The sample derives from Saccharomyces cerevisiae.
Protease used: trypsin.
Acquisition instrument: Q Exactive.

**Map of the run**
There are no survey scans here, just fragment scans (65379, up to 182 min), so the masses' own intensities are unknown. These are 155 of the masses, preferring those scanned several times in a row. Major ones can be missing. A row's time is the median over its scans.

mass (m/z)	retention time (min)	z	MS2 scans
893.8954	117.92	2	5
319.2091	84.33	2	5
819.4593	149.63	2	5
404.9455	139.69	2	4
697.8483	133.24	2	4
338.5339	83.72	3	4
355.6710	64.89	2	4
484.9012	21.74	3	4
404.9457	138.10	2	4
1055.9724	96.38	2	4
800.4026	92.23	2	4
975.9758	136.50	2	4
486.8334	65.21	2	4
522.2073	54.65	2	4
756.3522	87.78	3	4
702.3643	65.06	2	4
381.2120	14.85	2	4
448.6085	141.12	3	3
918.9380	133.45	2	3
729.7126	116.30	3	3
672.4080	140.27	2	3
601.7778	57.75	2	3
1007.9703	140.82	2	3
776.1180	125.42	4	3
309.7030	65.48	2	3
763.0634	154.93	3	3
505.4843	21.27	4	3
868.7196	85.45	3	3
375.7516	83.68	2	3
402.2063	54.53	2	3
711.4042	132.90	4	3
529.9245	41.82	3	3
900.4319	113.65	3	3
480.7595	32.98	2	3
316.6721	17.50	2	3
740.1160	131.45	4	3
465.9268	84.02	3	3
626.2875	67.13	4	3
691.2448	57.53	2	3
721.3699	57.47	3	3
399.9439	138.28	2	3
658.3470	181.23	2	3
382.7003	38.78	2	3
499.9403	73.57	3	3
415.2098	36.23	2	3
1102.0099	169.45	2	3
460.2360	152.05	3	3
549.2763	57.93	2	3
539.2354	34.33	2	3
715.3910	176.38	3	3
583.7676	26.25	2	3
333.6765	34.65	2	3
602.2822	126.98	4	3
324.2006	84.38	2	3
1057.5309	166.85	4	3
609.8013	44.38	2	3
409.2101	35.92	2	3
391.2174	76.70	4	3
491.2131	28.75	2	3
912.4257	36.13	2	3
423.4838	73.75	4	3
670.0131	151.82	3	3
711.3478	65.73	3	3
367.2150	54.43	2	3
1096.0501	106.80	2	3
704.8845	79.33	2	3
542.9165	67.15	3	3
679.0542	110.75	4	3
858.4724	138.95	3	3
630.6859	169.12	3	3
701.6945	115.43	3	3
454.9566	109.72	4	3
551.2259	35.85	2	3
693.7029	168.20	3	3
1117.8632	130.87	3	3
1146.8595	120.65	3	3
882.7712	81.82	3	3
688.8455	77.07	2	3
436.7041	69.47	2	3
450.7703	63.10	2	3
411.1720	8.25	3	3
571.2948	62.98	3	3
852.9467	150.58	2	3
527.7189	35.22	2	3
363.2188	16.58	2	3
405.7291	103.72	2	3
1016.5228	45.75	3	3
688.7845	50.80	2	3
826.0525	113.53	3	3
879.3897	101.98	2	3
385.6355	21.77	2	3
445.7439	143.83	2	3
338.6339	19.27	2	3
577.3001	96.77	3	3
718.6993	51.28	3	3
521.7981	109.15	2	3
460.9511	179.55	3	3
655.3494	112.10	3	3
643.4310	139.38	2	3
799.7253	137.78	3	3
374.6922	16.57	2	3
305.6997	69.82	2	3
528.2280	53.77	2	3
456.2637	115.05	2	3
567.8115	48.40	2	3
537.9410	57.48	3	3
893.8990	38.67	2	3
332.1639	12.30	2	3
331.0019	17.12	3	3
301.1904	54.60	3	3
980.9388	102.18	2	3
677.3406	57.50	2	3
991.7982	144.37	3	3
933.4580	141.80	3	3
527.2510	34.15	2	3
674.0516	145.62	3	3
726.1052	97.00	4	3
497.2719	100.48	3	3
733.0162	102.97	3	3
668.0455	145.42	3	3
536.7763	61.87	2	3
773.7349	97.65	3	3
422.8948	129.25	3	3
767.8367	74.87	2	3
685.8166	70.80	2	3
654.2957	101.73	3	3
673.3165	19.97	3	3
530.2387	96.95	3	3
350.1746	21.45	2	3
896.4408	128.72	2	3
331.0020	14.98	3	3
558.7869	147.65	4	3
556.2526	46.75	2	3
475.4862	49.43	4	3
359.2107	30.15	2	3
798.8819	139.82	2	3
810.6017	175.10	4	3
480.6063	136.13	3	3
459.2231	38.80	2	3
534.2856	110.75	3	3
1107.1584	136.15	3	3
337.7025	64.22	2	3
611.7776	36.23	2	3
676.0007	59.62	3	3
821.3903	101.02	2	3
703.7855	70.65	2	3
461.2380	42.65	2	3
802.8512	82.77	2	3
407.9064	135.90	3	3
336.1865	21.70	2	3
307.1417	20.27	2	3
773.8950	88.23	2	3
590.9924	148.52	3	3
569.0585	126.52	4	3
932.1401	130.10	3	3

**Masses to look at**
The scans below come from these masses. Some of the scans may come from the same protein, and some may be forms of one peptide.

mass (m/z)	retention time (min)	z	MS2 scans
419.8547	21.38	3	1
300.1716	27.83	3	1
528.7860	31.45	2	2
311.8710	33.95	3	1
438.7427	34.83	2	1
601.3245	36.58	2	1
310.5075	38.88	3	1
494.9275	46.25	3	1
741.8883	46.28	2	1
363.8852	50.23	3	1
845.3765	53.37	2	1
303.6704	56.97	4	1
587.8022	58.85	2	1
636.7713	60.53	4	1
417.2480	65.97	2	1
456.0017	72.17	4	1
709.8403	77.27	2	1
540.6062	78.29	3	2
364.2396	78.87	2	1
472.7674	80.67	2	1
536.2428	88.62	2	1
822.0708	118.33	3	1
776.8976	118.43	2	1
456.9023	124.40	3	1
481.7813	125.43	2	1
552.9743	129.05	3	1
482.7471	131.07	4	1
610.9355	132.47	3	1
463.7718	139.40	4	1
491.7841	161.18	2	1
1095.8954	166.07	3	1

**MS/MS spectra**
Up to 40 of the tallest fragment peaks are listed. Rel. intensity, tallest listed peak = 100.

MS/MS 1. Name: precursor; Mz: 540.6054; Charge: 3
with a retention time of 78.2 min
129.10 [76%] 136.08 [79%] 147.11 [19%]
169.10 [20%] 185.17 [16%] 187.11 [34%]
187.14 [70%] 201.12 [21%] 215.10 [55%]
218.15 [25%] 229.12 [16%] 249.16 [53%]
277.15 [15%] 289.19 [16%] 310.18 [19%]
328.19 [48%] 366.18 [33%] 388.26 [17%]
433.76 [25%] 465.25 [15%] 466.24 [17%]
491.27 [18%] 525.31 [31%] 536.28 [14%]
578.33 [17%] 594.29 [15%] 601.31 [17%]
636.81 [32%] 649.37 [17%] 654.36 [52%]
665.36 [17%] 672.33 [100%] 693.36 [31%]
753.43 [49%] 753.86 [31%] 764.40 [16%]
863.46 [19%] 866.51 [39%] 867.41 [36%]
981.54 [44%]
Matches:
  YLTM[Oxidation]NEVGYVSTVK, probability 0.80
Matched peaks:
ion	m/z
y(1)-H2O	129.10
imm Y	136.08
y(1)	147.11
a(2)	249.16
b(2)	277.15
y(9)^2	491.27
y(12)^2	672.33
y(7)	753.43
b(7)	867.41
y(9)	981.54

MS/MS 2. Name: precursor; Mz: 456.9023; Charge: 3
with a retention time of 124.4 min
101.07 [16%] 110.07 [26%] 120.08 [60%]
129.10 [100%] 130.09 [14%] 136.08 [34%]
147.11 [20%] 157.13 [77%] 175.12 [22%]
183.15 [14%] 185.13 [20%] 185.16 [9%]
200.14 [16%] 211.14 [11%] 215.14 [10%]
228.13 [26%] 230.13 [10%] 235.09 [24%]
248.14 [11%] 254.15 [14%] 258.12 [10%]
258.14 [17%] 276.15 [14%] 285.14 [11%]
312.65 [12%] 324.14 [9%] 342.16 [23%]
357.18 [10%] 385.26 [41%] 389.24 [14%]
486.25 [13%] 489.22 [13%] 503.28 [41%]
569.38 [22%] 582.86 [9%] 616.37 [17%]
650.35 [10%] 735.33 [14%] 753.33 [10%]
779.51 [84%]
Matches:
  GFHFYTLNLEK, probability 0.99
Matched peaks:
ion	m/z
imm H	110.07
imm F	120.08
y(1)-H2O	129.10
y(1)-NH3	130.09
imm Y	136.08
y(1)	147.11
y(2)-H2O	258.14
y(2)	276.15
b(3)-H2O	324.14
b(3)	342.16
int. NLE	357.18
y(3)	389.24
y(4)-NH3	486.25
b(4)	489.22
y(4)	503.28
y(5)	616.37
b(6)-H2O	735.33
b(6)	753.33

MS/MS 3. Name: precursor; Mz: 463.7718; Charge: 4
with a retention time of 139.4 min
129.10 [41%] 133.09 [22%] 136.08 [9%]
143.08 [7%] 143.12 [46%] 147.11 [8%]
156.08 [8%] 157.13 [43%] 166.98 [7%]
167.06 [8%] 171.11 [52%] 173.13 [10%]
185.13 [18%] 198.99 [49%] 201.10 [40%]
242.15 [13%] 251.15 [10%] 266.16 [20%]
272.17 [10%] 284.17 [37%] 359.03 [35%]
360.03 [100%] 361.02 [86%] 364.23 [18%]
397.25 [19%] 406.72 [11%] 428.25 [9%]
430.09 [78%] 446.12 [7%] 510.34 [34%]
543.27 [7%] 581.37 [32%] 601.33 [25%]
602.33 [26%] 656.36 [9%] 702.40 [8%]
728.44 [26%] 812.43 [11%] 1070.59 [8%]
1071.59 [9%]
Matches:
  VAALADKLDLNFALIHK, probability 0.99
Matched peaks:
ion	m/z
y(1)-H2O	129.10
a(2)	143.12
y(1)	147.11
b(2)	171.11
b(3)	242.15
y(2)-H2O	266.16
y(2)	284.17
int. LIH	364.23
y(3)	397.25
int. LADK	428.25
y(4)	510.34
y(5)	581.37
y(6)	728.44
y(9)	1070.59
y(9) 13C	1071.59

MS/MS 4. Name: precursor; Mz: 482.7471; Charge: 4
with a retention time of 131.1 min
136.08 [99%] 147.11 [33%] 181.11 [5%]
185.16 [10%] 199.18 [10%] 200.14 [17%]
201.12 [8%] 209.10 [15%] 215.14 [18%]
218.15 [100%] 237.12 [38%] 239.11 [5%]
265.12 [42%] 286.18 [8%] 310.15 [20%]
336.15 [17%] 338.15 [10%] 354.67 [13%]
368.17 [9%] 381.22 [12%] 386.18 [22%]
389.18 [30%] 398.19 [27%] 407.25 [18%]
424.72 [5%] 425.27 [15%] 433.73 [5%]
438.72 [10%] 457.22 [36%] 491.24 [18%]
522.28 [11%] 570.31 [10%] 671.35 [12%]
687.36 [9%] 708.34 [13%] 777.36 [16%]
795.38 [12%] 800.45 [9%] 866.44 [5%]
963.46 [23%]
Matches:
  RLHN[Deamidated]GESVSYLFTHAPV, probability 0.98
Matched peaks:
ion	m/z
imm Y	136.08
int. HA-CO	181.11
int. HA	209.10
y(2)	215.14
int. TH	239.11
y(3)	286.18
b(6)^2	354.67
int. FTH-H2O	368.17
int. FTH	386.18
b(7)-H2O^2	389.18
b(7)^2	398.19
b(3)	407.25
b(8)-H2O^2	438.72
int. FTHA	457.22
b(9)^2	491.24
b(4)	522.28
y(6)	671.35
b(6)	708.34
b(7)-H2O	777.36
b(7)	795.38
b(9)-H2O	963.46

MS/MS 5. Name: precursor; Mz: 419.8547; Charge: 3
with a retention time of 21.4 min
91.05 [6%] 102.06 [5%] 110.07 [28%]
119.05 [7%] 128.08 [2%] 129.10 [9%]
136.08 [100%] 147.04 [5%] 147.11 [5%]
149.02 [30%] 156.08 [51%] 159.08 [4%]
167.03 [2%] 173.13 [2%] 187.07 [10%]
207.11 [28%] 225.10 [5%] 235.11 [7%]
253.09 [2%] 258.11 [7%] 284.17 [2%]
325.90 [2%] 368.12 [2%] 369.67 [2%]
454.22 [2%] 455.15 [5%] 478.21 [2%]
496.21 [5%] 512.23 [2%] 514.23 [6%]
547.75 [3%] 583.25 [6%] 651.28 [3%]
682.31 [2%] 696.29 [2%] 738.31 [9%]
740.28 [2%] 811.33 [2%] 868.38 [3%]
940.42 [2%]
Matches:
  YAGEVSHDDKH, probability 0.99
Matched peaks:
ion	m/z
imm E	102.06
imm H	110.07
imm Y	136.08
y(1)	156.08
int. GE-CO	159.08
int. GE	187.07
a(2)	207.11
int. SH	225.10
b(2)	235.11
int. HD	253.09
int. AGE	258.11
y(2)	284.17
int. HDD	368.12
y(6)^2	369.67
int. SHDD	455.15
y(4)-H2O	496.21
y(9)^2	512.23
y(4)	514.23
y(10)^2	547.75
y(5)	651.28
y(6)	738.31

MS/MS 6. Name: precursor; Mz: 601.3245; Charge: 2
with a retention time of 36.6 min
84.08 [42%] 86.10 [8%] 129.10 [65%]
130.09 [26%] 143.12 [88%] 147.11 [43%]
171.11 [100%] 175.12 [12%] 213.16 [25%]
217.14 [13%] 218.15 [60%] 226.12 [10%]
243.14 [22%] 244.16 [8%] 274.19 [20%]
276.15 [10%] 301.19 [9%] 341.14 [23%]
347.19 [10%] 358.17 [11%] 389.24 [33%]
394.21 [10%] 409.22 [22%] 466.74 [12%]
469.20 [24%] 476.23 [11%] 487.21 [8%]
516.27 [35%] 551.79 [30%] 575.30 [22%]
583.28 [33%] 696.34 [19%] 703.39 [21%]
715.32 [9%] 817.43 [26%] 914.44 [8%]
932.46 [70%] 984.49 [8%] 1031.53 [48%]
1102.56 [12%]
Matches:
  VAVDNKVEEAK, probability 0.99
Matched peaks:
ion	m/z
imm K-NH3	84.08
y(1)-H2O	129.10
y(1)-NH3	130.09
a(2)	143.12
y(1)	147.11
b(2)	171.11
y(2)	218.15
int. NK	243.14
y(3)	347.19
int. DNK	358.17
y(7)^2	409.22
y(8)^2	466.74
y(4)	476.23
y(9)^2	516.27
y(10)^2	551.79
y(5)	575.30
y(6)	703.39
y(7)	817.43
y(8)-H2O	914.44
y(8)	932.46
b(9)	984.49
y(9)	1031.53
y(10)	1102.56

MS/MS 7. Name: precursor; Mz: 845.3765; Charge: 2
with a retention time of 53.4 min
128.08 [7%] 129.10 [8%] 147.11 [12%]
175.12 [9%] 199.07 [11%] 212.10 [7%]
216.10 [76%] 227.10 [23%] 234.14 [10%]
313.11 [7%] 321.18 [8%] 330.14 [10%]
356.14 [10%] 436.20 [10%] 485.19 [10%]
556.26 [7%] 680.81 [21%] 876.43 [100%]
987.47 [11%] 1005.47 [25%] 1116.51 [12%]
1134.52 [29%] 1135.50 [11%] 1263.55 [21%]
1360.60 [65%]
Matches:
  TNNPEEEPETLDSSK, probability 0.99
Matched peaks:
ion	m/z
y(1)-H2O	129.10
y(1)	147.11
b(2)-NH3	199.07
int. NP	212.10
b(2)	216.10
int. PE	227.10
y(2)	234.14
b(3)-NH3	313.11
y(3)	321.18
b(3)	330.14
int. PEE	356.14
y(4)	436.20
int. PEEE	485.19
int. PETLD	556.26
y(12)^2	680.81
y(8)	876.43
y(9)-H2O	987.47
y(9)	1005.47
y(10)-H2O	1116.51
y(10)	1134.52
y(11)	1263.55
y(12)	1360.60

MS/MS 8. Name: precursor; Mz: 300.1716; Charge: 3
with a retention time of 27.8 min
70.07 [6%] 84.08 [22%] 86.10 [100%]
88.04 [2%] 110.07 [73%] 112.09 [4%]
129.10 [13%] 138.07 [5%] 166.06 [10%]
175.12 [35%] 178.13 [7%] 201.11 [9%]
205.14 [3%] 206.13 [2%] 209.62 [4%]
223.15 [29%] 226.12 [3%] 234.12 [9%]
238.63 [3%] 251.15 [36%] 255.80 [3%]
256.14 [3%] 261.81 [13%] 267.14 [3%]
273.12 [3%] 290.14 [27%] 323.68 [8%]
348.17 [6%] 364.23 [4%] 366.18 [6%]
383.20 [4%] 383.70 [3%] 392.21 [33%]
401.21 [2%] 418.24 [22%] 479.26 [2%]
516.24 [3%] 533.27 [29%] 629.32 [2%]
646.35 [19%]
Matches:
  LHLDKDR selected as M+2, probability 0.99
Matched peaks:
ion	m/z
imm K-NH3	84.08
imm L/I	86.10
imm D	88.04
imm H	110.07
imm R-NH3	112.09
y(1)	175.12
y(3)-NH3^2	201.11
y(3)^2	209.62
a(2)	223.15
b(2)	251.15
y(6)^3	261.81
y(4)^2	267.14
y(2)-NH3	273.12
y(2)	290.14
y(5)^2	323.68
b(3)	364.23
int. HLD	366.18
y(6)-H2O^2	383.20
y(6)-NH3^2	383.70
y(6)^2	392.21
y(3)-NH3	401.21
y(3)	418.24
b(4)	479.26
y(4)-NH3	516.24
y(4)	533.27
y(5)-NH3	629.32
y(5)	646.35

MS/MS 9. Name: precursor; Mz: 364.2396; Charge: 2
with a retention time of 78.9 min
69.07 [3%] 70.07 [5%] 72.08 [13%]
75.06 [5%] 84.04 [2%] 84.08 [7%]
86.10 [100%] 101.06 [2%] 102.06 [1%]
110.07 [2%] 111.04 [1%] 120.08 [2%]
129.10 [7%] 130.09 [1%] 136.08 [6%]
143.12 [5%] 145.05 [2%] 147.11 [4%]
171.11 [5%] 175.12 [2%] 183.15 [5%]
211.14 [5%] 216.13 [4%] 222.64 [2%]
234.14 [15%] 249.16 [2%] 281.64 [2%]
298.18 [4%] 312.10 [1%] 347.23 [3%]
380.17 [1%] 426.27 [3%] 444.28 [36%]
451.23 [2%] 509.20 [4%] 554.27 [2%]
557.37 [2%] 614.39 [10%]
Matches:
  LGIPLSK, probability 0.99
Matched peaks:
ion	m/z
imm P	70.07
imm K-NH3	84.08
imm L/I	86.10
y(1)-H2O	129.10
y(1)-NH3	130.09
a(2)	143.12
y(1)	147.11
b(2)	171.11
int. IP-CO	183.15
int. IP	211.14
y(2)-H2O	216.13
y(4)^2	222.64
y(2)	234.14
int. PLS	298.18
y(3)	347.23
y(4)-H2O	426.27
y(4)	444.28
y(5)	557.37
y(6)	614.39

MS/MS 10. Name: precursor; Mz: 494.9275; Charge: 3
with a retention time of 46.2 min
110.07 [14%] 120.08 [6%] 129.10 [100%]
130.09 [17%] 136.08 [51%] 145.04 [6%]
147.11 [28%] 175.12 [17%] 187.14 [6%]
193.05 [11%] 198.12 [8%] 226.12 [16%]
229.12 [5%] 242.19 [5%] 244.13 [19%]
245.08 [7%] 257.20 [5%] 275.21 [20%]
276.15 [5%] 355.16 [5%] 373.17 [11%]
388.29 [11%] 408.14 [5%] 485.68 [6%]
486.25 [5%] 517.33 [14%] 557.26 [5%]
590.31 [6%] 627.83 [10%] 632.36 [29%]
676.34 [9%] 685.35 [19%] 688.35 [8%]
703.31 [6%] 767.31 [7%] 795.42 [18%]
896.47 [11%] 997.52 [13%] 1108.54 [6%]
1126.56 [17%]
Matches:
  LDKETTYDEIKK, probability 0.99
Matched peaks:
ion	m/z
y(1)-H2O	129.10
y(1)-NH3	130.09
imm Y	136.08
y(1)	147.11
b(2)	229.12
int. IK	242.19
int. DK	244.13
int. DE	245.08
y(2)-H2O	257.20
y(2)	275.21
int. DKE-H2O	355.16
int. DKE	373.17
y(3)	388.29
int. YDE	408.14
b(4)	486.25
y(4)	517.33
y(10)^2	627.83
y(5)	632.36
y(11)-H2O^2	676.34
y(11)^2	685.35
b(6)	688.35
y(6)	795.42
y(7)	896.47
y(8)	997.52
y(9)-H2O	1108.54
y(9)	1126.56

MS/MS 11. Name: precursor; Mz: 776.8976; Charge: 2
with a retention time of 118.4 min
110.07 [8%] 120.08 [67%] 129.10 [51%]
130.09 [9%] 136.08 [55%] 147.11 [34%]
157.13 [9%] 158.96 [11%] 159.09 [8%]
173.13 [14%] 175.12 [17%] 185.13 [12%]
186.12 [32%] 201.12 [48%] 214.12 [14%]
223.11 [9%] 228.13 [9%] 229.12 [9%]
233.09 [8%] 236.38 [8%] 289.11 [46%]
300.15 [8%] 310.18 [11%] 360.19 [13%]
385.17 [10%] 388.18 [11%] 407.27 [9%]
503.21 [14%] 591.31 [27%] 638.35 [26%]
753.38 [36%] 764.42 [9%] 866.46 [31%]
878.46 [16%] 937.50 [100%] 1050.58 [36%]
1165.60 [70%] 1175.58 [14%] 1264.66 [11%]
Matches:
  SSNVDIAIDSTGVFK, probability 0.99
Matched peaks:
ion	m/z
imm F	120.08
y(1)-H2O	129.10
y(1)-NH3	130.09
y(1)	147.11
int. IA-CO	157.13
int. IA	185.13
int. NV-CO	186.12
int. DI-CO	201.12
int. NV	214.12
int. DI	229.12
b(3)	289.11
int. DIA	300.15
a(4)	360.19
b(4)	388.18
b(5)	503.21
y(6)	638.35
y(7)	753.38
y(8)	866.46
y(9)	937.50
y(10)	1050.58
y(11)	1165.60
y(12)	1264.66

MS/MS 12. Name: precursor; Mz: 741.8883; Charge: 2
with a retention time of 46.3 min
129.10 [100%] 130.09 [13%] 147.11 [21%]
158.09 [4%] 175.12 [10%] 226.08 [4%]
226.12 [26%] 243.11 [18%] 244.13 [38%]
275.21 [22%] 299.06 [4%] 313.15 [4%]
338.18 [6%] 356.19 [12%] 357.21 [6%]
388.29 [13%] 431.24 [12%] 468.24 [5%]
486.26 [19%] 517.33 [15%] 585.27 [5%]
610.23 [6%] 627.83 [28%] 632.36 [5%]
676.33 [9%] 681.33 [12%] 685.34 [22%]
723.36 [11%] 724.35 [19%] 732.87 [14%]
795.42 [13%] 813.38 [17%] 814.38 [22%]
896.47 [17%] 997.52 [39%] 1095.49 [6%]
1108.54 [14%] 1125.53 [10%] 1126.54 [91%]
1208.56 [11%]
The same neutral mass as scan 10, in a different charge state and at about the same time. The peaks in common include that scan's y(3), y(4), y(5), y(6), y(7), y(8), y(10)^2 and y(11)^2.
Matches:
  LDKETTYDEIKK, probability 0.99
Matched peaks:
ion	m/z
y(1)-H2O	129.10
y(1)-NH3	130.09
y(1)	147.11
int. DK	244.13
y(2)	275.21
b(3)	357.21
y(3)	388.29
b(4)-H2O	468.24
b(4)	486.26
y(4)	517.33
y(10)^2	627.83
y(5)	632.36
y(11)-H2O^2	676.33
y(11)^2	685.34
precursor-H2O^2	732.87
y(6)	795.42
y(7)	896.47
y(8)	997.52
b(9)	1095.49
b(10)	1208.56

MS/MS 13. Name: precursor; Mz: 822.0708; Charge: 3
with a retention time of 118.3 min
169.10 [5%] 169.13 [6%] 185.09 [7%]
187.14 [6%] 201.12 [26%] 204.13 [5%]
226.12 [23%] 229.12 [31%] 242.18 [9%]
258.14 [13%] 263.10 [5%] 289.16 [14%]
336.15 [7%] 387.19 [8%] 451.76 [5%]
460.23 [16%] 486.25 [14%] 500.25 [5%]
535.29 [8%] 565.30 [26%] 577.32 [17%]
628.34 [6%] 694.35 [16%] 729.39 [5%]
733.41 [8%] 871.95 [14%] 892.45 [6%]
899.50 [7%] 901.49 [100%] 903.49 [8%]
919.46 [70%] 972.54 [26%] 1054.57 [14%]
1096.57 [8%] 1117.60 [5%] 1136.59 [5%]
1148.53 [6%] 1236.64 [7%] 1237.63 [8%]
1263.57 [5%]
Matches:
  LKPTAETLEAFDNDPQEYINR, probability 0.90
Matched peaks:
ion	m/z
b(2)	242.18
y(2)	289.16
y(7)^2	460.23
y(4)	565.30
y(5)	694.35
y(7)	919.46
b(10)	1054.57
y(9)	1148.53
y(10)	1263.57

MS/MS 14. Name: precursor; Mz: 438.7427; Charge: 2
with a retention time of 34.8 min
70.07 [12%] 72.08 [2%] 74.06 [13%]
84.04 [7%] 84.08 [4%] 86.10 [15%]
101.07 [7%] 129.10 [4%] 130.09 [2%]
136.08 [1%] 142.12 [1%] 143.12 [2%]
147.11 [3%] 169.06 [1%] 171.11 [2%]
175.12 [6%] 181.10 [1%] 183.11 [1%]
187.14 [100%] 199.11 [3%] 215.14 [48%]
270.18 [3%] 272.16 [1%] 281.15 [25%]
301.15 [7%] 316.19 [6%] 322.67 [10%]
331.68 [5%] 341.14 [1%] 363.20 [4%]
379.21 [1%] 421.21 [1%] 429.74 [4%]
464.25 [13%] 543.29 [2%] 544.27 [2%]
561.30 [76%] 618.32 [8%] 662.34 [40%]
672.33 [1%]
Matches:
  TLTPTSTR, probability 0.99
Matched peaks:
ion	m/z
imm P	70.07
a(1)	74.06
imm L/I	86.10
int. TP-CO	171.11
y(1)	175.12
int. TP-H2O	181.10
a(2)	187.14
int. TP	199.11
b(2)	215.14
y(5)^2	281.15
b(3)	316.19
y(6)-H2O^2	322.67
y(6)^2	331.68
y(3)	363.20
y(7)-H2O^2	379.21
precursor-H2O^2	429.74
y(4)	464.25
y(5)-H2O	543.29
y(5)-NH3	544.27
y(5)	561.30
y(6)	662.34

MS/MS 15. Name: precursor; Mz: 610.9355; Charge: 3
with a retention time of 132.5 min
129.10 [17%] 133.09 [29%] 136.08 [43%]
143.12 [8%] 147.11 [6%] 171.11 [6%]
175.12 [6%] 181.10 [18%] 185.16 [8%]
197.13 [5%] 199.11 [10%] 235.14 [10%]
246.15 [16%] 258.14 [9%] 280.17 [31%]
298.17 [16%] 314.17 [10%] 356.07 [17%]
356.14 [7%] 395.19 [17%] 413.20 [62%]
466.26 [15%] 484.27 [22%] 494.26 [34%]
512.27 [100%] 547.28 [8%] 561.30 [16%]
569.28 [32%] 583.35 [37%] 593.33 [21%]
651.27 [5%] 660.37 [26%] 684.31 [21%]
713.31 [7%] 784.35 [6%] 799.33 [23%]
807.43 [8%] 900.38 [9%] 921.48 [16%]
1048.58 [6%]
Matches:
  NPEETAAAFTDDGW[Trp->Kynurenin]FR, probability 0.85
Matched peaks:
ion	m/z
y(1)	175.12
int. PEE	356.14
y(4)	569.28
y(5)	684.31
b(7)	713.31
b(8)	784.35
y(6)	799.33
y(7)	900.38

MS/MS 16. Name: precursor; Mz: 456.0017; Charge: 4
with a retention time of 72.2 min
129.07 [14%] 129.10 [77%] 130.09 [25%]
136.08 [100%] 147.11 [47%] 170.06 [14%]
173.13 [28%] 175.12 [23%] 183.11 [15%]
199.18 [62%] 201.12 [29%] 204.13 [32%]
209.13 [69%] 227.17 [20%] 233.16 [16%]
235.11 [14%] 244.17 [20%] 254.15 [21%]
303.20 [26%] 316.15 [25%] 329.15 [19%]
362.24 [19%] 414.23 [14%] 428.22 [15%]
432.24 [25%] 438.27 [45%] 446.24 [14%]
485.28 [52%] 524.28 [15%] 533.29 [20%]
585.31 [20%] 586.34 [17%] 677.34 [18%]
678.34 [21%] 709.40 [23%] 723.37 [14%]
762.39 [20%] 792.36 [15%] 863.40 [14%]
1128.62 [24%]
Matches:
  LLAGNSHPDLAEQISKK, probability 0.90
Matched peaks:
ion	m/z
y(1)-H2O	129.10
y(1)-NH3	130.09
y(1)	147.11
a(2)	199.18
b(2)	227.17
y(3)	362.24
y(14)^2	762.39
y(10)	1128.62

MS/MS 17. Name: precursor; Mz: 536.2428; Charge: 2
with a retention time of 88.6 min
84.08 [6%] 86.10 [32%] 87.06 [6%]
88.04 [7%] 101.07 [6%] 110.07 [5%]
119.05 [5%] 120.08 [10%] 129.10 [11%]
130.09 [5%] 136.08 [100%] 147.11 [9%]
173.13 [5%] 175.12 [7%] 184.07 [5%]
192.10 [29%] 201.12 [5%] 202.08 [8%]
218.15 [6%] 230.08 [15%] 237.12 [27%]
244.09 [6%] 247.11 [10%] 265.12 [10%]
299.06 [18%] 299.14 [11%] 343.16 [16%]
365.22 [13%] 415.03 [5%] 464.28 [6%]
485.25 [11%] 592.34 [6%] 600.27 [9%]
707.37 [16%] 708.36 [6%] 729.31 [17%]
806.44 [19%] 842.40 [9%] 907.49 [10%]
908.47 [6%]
Matches:
  NDIEDFYR, probability 0.99
Matched peaks:
ion	m/z
imm L/I	86.10
a(1)	87.06
imm D	88.04
imm F	120.08
imm Y	136.08
y(1)	175.12
a(2)	202.08
b(2)	230.08
b(3)	343.16
y(3)	485.25
y(4)	600.27
y(5)	729.31
y(6)	842.40

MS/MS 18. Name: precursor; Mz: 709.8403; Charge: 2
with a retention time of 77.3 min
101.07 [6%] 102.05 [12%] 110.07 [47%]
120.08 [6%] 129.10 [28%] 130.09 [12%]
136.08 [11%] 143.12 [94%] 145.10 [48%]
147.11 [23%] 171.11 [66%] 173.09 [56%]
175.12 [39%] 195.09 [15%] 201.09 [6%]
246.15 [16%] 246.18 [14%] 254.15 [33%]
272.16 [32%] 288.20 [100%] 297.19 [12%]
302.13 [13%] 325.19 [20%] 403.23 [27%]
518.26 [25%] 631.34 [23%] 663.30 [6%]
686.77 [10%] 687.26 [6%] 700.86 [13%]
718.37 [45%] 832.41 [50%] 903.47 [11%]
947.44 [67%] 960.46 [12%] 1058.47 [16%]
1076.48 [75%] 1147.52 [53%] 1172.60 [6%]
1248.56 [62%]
Matches:
  AVTAEDNSLDDLR, probability 0.99
Matched peaks:
ion	m/z
imm E	102.05
a(2)	143.12
int. TA-CO	145.10
b(2)	171.11
int. TA	173.09
y(1)	175.12
int. AE	201.09
b(3)-H2O	254.15
b(3)	272.16
y(2)	288.20
int. TAE	302.13
b(4)-H2O	325.19
y(3)	403.23
y(4)	518.26
y(5)	631.34
y(6)	718.37
y(7)	832.41
y(8)	947.44
y(9)-H2O	1058.47
y(9)	1076.48
y(10)	1147.52
y(11)	1248.56

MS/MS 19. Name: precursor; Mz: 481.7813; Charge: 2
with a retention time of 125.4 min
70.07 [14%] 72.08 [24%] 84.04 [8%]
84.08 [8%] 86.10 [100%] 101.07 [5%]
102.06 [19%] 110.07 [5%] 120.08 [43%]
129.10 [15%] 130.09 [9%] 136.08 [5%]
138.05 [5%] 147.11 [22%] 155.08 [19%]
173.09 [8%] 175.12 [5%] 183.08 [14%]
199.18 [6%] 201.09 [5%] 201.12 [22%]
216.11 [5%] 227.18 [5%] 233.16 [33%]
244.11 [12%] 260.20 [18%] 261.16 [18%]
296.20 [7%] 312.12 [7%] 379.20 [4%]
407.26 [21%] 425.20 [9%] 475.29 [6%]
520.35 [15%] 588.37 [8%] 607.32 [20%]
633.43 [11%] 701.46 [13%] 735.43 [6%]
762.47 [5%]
Matches:
  EAELLFLK, probability 0.99
Matched peaks:
ion	m/z
imm E-H2O	84.04
imm K-NH3	84.08
imm L/I	86.10
a(1)	102.06
imm F	120.08
y(1)-H2O	129.10
y(1)-NH3	130.09
y(1)	147.11
a(2)	173.09
b(2)-H2O	183.08
int. LL-CO	199.18
b(2)	201.09
int. LL	227.18
int. LF-CO	233.16
y(2)	260.20
int. LF	261.16
b(3)-H2O	312.12
y(3)	407.26
b(4)-H2O	425.20
y(4)	520.35
y(5)	633.43
y(6)	762.47

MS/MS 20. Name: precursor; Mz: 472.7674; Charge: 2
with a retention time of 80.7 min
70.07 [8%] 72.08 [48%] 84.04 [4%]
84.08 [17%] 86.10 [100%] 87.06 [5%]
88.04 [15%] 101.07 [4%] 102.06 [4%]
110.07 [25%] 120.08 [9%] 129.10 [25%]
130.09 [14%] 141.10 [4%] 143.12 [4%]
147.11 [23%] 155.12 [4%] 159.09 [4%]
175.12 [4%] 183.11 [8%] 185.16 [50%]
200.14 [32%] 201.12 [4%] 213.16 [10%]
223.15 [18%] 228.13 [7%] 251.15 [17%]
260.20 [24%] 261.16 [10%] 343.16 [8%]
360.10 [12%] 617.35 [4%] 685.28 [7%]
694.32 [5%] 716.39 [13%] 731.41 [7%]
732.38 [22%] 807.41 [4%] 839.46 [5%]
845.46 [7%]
Matches:
  VIDEDLIK, probability 0.99
Matched peaks:
ion	m/z
imm V	72.08
imm E-H2O	84.04
imm K-NH3	84.08
imm L/I	86.10
imm D	88.04
imm E	102.06
y(1)-H2O	129.10
y(1)-NH3	130.09
y(1)	147.11
a(2)	185.16
b(2)	213.16
y(2)	260.20
int. DED	360.10
y(5)	617.35
y(6)	732.38
y(7)	845.46

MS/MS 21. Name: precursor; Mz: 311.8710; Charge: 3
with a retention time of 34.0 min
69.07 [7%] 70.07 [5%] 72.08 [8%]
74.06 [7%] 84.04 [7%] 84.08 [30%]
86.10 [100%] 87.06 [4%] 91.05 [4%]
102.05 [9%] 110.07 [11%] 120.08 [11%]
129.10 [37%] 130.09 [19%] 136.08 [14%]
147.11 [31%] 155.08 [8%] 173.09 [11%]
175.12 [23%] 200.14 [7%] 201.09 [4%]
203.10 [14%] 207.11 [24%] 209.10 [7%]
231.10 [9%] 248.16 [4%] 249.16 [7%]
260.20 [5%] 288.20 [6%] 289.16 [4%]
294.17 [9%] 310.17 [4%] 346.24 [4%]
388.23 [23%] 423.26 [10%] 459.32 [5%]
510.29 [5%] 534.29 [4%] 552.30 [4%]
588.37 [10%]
Matches:
  AHVRPIIK, probability 0.90
Matched peaks:
ion	m/z
imm P	70.07
imm V	72.08
y(1)^2	74.06
imm K-NH3	84.08
imm L/I	86.10
imm H	110.07
y(1)-H2O	129.10
y(1)-NH3	130.09
y(1)	147.11
b(2)	209.10
y(2)	260.20

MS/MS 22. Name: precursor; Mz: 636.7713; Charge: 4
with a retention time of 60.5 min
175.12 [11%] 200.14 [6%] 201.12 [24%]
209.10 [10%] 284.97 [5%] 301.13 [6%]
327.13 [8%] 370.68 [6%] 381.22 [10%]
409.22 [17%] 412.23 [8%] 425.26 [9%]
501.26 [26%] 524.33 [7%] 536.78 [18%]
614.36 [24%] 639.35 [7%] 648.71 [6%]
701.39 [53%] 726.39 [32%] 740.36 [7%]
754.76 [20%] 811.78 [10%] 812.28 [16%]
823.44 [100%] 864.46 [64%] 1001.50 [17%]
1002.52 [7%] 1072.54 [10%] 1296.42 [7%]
Matches:
  DADSHSDNDHDSPDNVPSDVHLR, probability 0.90
Matched peaks:
ion	m/z
y(1)	175.12
int. PDN	327.13
y(7)^2	412.23
y(3)	425.26
y(4)	524.33
y(5)	639.35
b(12)^2	648.71
y(6)	726.39
b(14)^2	754.76
b(15)^2	811.78
b(15)^2 13C	812.28
y(7)	823.44
b(12)	1296.42

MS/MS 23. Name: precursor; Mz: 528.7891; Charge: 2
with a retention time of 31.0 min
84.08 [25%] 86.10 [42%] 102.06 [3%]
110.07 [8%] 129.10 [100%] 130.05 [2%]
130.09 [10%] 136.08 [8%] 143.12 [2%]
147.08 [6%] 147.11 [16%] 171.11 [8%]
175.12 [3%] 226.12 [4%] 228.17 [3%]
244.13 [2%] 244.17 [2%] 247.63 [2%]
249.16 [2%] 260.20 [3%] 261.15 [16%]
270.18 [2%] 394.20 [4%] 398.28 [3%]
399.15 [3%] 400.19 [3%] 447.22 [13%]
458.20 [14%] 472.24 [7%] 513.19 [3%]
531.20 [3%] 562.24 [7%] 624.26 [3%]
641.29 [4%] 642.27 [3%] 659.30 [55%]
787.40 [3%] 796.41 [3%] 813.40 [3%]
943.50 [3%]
Matches:
  IGVKPN[Deamidated]GENK, probability 0.99
Matched peaks:
ion	m/z
imm K-NH3	84.08
imm L/I	86.10
imm E	102.06
y(1)-H2O	129.10
y(1)-NH3	130.09
a(2)	143.12
y(1)	147.11
b(2)	171.11
int. VK	228.17
y(2)-NH3	244.13
y(2)	261.15
b(3)	270.18
y(7)^2	394.20
b(4)	398.28
int. PN[Deamidated]GE	399.15
y(4)	447.22
y(9)^2	472.24
int. PN[Deamidated]GEN	513.19
y(5)	562.24
y(6)-H2O	641.29
y(6)-NH3	642.27
y(6)	659.30
y(7)	787.40
b(8)	796.41
y(9)	943.50

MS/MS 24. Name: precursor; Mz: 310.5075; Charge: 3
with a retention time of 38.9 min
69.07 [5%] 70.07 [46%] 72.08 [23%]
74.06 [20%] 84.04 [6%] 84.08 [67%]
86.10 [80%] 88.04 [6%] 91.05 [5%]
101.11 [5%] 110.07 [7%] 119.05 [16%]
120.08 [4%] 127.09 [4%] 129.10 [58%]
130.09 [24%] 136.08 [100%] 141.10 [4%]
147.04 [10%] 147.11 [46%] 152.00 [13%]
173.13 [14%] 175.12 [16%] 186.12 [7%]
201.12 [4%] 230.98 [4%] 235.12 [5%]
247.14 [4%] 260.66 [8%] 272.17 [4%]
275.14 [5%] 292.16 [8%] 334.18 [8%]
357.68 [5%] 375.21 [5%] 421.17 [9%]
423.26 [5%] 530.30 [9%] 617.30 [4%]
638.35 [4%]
Matches:
  YKTNLYK, probability 0.85
Matched peaks:
ion	m/z
y(1)^2	74.06
imm K-NH3	84.08
imm L/I	86.10
imm K	101.11
y(1)-H2O	129.10
y(1)-NH3	130.09
imm Y	136.08
y(1)	147.11
b(2)-NH3	275.14
b(2)	292.16
y(6)-NH3^2	375.21
y(3)	423.26
y(5)	638.35

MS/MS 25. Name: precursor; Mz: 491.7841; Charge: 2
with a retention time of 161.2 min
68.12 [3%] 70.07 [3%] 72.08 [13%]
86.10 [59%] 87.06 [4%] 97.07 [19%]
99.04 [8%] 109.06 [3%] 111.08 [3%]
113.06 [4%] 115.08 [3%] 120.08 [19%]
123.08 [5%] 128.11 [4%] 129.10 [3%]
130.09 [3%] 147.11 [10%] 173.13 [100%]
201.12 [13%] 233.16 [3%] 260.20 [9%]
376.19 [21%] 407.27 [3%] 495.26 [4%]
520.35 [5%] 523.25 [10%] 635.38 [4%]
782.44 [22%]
Matches:
  SIFDLFIK, probability 0.99
Matched peaks:
ion	m/z
imm L/I	86.10
imm F	120.08
y(1)-H2O	129.10
y(1)-NH3	130.09
y(1)	147.11
a(2)	173.13
b(2)	201.12
y(2)	260.20
int. IFD	376.19
y(3)	407.27
y(4)	520.35
int. FDLF	523.25
y(5)	635.38
y(6)	782.44

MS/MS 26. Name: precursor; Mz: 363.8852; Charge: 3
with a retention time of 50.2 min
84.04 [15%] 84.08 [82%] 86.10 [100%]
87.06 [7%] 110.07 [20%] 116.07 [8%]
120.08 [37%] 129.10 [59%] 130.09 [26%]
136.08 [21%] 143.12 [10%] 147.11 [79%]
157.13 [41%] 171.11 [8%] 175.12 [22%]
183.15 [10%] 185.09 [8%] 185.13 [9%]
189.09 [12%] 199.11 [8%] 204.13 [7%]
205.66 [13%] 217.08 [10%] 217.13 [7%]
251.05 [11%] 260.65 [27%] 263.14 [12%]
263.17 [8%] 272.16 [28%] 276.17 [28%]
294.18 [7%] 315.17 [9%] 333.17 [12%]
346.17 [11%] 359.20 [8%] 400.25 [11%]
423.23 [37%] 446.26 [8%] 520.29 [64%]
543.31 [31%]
Matches:
  KKVVDPFTR, probability 0.99
Matched peaks:
ion	m/z
imm K-NH3	84.08
imm F	120.08
b(2)^2	129.10
y(1)	175.12
y(4)^2	260.65
y(2)	276.17
int. PFT	346.17
y(3)	423.23
y(4)	520.29

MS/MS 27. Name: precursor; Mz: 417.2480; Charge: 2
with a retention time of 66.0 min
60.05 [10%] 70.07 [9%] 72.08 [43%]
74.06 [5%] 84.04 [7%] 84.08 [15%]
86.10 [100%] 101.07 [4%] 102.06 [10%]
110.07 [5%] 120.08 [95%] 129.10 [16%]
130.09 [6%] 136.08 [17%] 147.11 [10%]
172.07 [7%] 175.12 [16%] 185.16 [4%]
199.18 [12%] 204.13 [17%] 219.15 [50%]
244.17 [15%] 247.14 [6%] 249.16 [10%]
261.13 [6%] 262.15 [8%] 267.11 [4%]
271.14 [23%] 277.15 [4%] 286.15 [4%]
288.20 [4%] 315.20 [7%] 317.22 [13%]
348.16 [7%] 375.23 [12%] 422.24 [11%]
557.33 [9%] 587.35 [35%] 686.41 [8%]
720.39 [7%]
Matches:
  FVGNVIGK, probability 0.85
Matched peaks:
ion	m/z
imm V	72.08
imm K-NH3	84.08
imm L/I	86.10
imm F	120.08
y(1)-H2O	129.10
y(1)-NH3	130.09
y(1)	147.11
int. GN	172.07
y(2)	204.13
a(2)	219.15
b(2)	247.14
int. VGN	271.14
b(3)-H2O	286.15
y(3)	317.22
y(6)	587.35
y(7)	686.41

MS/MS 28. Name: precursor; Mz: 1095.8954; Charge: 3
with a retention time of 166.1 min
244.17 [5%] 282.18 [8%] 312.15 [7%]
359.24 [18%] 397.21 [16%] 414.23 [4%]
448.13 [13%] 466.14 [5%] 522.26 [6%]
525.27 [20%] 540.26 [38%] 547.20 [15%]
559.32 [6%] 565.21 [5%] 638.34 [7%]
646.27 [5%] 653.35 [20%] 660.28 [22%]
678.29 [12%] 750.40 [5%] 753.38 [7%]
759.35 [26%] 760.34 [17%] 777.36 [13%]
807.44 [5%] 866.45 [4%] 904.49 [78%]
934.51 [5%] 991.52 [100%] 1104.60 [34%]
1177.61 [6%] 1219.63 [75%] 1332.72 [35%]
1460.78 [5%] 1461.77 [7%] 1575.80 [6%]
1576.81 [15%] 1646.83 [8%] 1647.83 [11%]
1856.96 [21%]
Matches:
  IVC[Methylthio]TNTVPVDLDLPIADQIDISPTFAEAIR, probability 0.90
Matched peaks:
ion	m/z
int. PIA	282.18
int. PVD	312.15
y(3)	359.24
int. PIAD	397.21
int. C[Methylthio]TNT	466.14
int. PIADQ	525.27
int. PVDLD	540.26
y(5)	559.32
int. PIADQI	638.34
int. PVDLDL	653.35
b(6)-H2O	660.28
b(6)	678.29
b(7)-H2O	759.35
b(7)-NH3	760.34
b(7)	777.36
y(7)	807.44
y(8)	904.49
y(9)	991.52
y(10)	1104.60
y(11)	1219.63
y(12)	1332.72
y(13)	1460.78
y(14)	1575.80
y(15)	1646.83
y(15) 13C	1647.83
y(17)	1856.96

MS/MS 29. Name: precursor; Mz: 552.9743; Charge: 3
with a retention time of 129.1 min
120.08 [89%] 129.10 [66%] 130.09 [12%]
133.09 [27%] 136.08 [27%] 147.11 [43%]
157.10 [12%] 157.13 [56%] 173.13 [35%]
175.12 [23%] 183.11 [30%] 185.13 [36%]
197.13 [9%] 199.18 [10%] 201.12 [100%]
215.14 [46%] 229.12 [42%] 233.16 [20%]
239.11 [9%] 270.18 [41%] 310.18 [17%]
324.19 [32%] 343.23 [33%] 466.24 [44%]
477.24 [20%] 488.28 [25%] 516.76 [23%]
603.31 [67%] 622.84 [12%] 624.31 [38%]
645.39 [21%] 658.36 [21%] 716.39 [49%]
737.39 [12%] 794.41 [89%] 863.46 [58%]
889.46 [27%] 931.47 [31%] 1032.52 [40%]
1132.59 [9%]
Matches:
  EVIAIVTHGIFSGSAR, probability 0.99
Matched peaks:
ion	m/z
imm F	120.08
int. IA-CO	157.13
y(1)	175.12
int. IA	185.13
a(2)	201.12
b(2)	229.12
int. TH	239.11
b(3)-H2O	324.19
y(9)^2	466.24
y(5)	477.24
y(10)^2	516.76
y(12)^2	622.84
y(6)	624.31
y(13)^2	658.36
y(7)	737.39
y(8)	794.41
y(9)	931.47
y(10)	1032.52

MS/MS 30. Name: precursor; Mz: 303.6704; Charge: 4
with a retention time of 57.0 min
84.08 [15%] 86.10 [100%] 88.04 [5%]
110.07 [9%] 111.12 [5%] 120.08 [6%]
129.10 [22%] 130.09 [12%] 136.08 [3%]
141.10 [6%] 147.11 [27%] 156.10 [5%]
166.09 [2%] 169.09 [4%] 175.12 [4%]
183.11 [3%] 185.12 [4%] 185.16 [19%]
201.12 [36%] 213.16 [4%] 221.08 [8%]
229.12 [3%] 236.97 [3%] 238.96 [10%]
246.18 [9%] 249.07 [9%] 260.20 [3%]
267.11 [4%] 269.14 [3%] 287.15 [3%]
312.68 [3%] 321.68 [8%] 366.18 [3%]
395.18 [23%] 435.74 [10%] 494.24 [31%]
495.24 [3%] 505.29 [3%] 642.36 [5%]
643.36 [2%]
Matches:
  DIIDIHETKK, probability 0.98
Matched peaks:
ion	m/z
imm K-NH3	84.08
imm L/I	86.10
a(1)	88.04
imm H	110.07
y(1)-H2O	129.10
y(1)-NH3	130.09
y(1)	147.11
a(2)	201.12
b(2)	229.12
int. HE	267.11
y(5)-H2O^2	312.68
y(5)^2	321.68
int. DIH	366.18
y(7)^2	435.74
y(4)	505.29
y(5)	642.36

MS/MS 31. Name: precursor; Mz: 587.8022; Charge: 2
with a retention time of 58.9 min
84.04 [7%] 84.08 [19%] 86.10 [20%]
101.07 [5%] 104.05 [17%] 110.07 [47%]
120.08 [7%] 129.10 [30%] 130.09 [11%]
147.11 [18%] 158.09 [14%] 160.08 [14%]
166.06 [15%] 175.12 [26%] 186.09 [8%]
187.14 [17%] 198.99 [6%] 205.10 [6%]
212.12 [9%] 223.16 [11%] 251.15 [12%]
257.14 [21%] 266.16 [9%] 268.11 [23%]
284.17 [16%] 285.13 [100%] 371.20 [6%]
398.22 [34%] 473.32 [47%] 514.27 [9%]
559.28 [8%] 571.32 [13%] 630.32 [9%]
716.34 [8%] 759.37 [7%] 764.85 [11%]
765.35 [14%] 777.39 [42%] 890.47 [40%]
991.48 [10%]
Matches:
  FHIFASTSHK, probability 0.99
Matched peaks:
ion	m/z
imm K-NH3	84.08
imm L/I	86.10
imm H	110.07
imm F	120.08
y(1)-H2O	129.10
y(1)-NH3	130.09
y(1)	147.11
int. HI-CO	223.16
int. HI	251.15
a(2)	257.14
y(2)-H2O	266.16
y(2)	284.17
b(2)	285.13
y(3)	371.20
b(3)	398.22
y(9)^2	514.27
y(5)	559.28
y(6)	630.32
y(7)-H2O	759.37
y(7)	777.39
y(8)	890.47

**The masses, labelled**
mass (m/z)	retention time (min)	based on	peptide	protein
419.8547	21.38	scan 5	YAGEVSHDDKH	TDH3 (or a close relative)
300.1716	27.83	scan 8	LHLDKDR selected as M+2	RPL26B (or a close relative)
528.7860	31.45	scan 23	IGVKPN[Deamidated]GENK	FAA4
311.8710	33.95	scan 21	AHVRPIIK	REG1
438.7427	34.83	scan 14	TLTPTSTR	FAA4
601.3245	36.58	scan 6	VAVDNKVEEAK	PAN1
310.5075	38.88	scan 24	YKTNLYK	PUP3
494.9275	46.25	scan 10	LDKETTYDEIKK	TDH3 (or a close relative)
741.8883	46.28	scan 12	LDKETTYDEIKK	TDH3 (or a close relative)
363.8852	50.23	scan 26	KKVVDPFTR	RPS1B
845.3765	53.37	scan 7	TNNPEEEPETLDSSK	CTF4
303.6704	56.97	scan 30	DIIDIHETKK	FAA4
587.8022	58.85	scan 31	FHIFASTSHK	FAA4 (or a close relative)
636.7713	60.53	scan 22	DADSHSDNDHDSPDNVPSDVHLR	PBP2
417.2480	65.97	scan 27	FVGNVIGK	PBP2
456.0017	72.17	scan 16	LLAGNSHPDLAEQISKK	PRS4
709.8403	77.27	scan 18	AVTAEDNSLDDLR	NMD5
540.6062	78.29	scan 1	YLTM[Oxidation]NEVGYVSTVK (uncertain)	CTF4, if the peptide is right
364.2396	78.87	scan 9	LGIPLSK	PRS4
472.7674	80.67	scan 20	VIDEDLIK	RKM3
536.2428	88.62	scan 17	NDIEDFYR	NMD5
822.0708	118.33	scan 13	LKPTAETLEAFDNDPQEYINR	NMD5
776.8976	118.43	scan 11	SSNVDIAIDSTGVFK	TDH3
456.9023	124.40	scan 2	GFHFYTLNLEK	MET12
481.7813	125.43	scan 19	EAELLFLK	SAD1
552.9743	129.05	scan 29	EVIAIVTHGIFSGSAR	PRS4 (or a close relative)
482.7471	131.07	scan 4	RLHN[Deamidated]GESVSYLFTHAPV	PRS4 (or a close relative)
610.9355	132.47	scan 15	NPEETAAAFTDDGW[Trp->Kynurenin]FR	FAA4
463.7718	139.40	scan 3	VAALADKLDLNFALIHK	PRS4
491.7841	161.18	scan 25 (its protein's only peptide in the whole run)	SIFDLFIK	VAM6 (rests on one peptide)
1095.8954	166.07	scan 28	IVC[Methylthio]TNTVPVDLDLPIADQIDISPTFAEAIR	PRS4

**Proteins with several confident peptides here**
- Scans 3, 4, 9, 16, 28 and 29: 6 peptides of Ribose-phosphate pyrophosphokinase 4 (PRS4, P38063). These scans cover residues 16-39, 189-205, 254-269 and 280-326 of its 326 residues. 2 of the peptides could also come from a close relative.
- Scans 5, 10, 11 and 12: 3 peptides of Glyceraldehyde-3-phosphate dehydrogenase 3 (TDH3, P00359). These scans cover residues 54-64, 87-101 and 247-258 of its 332 residues. 2 of the peptides could also come from a close relative.
- Scans 13, 17 and 18: 3 peptides of Nonsense-mediated mRNA decay protein 5 (NMD5, P46970). These scans cover residues 373-393, 685-692 and 769-781 of its 1048 residues.
- Scans 14, 15, 23, 30 and 31: 5 peptides of Long-chain-fatty-acid--CoA ligase 4 (FAA4, P47912). These scans cover residues 63-72, 119-138, 340-347 and 516-531 of its 694 residues. 1 of the peptides could also come from a close relative.
- Scans 22 and 27: 2 peptides of PAB1-binding protein 2 (PBP2, P38151). These scans cover residues 48-70 and 341-348 of its 413 residues.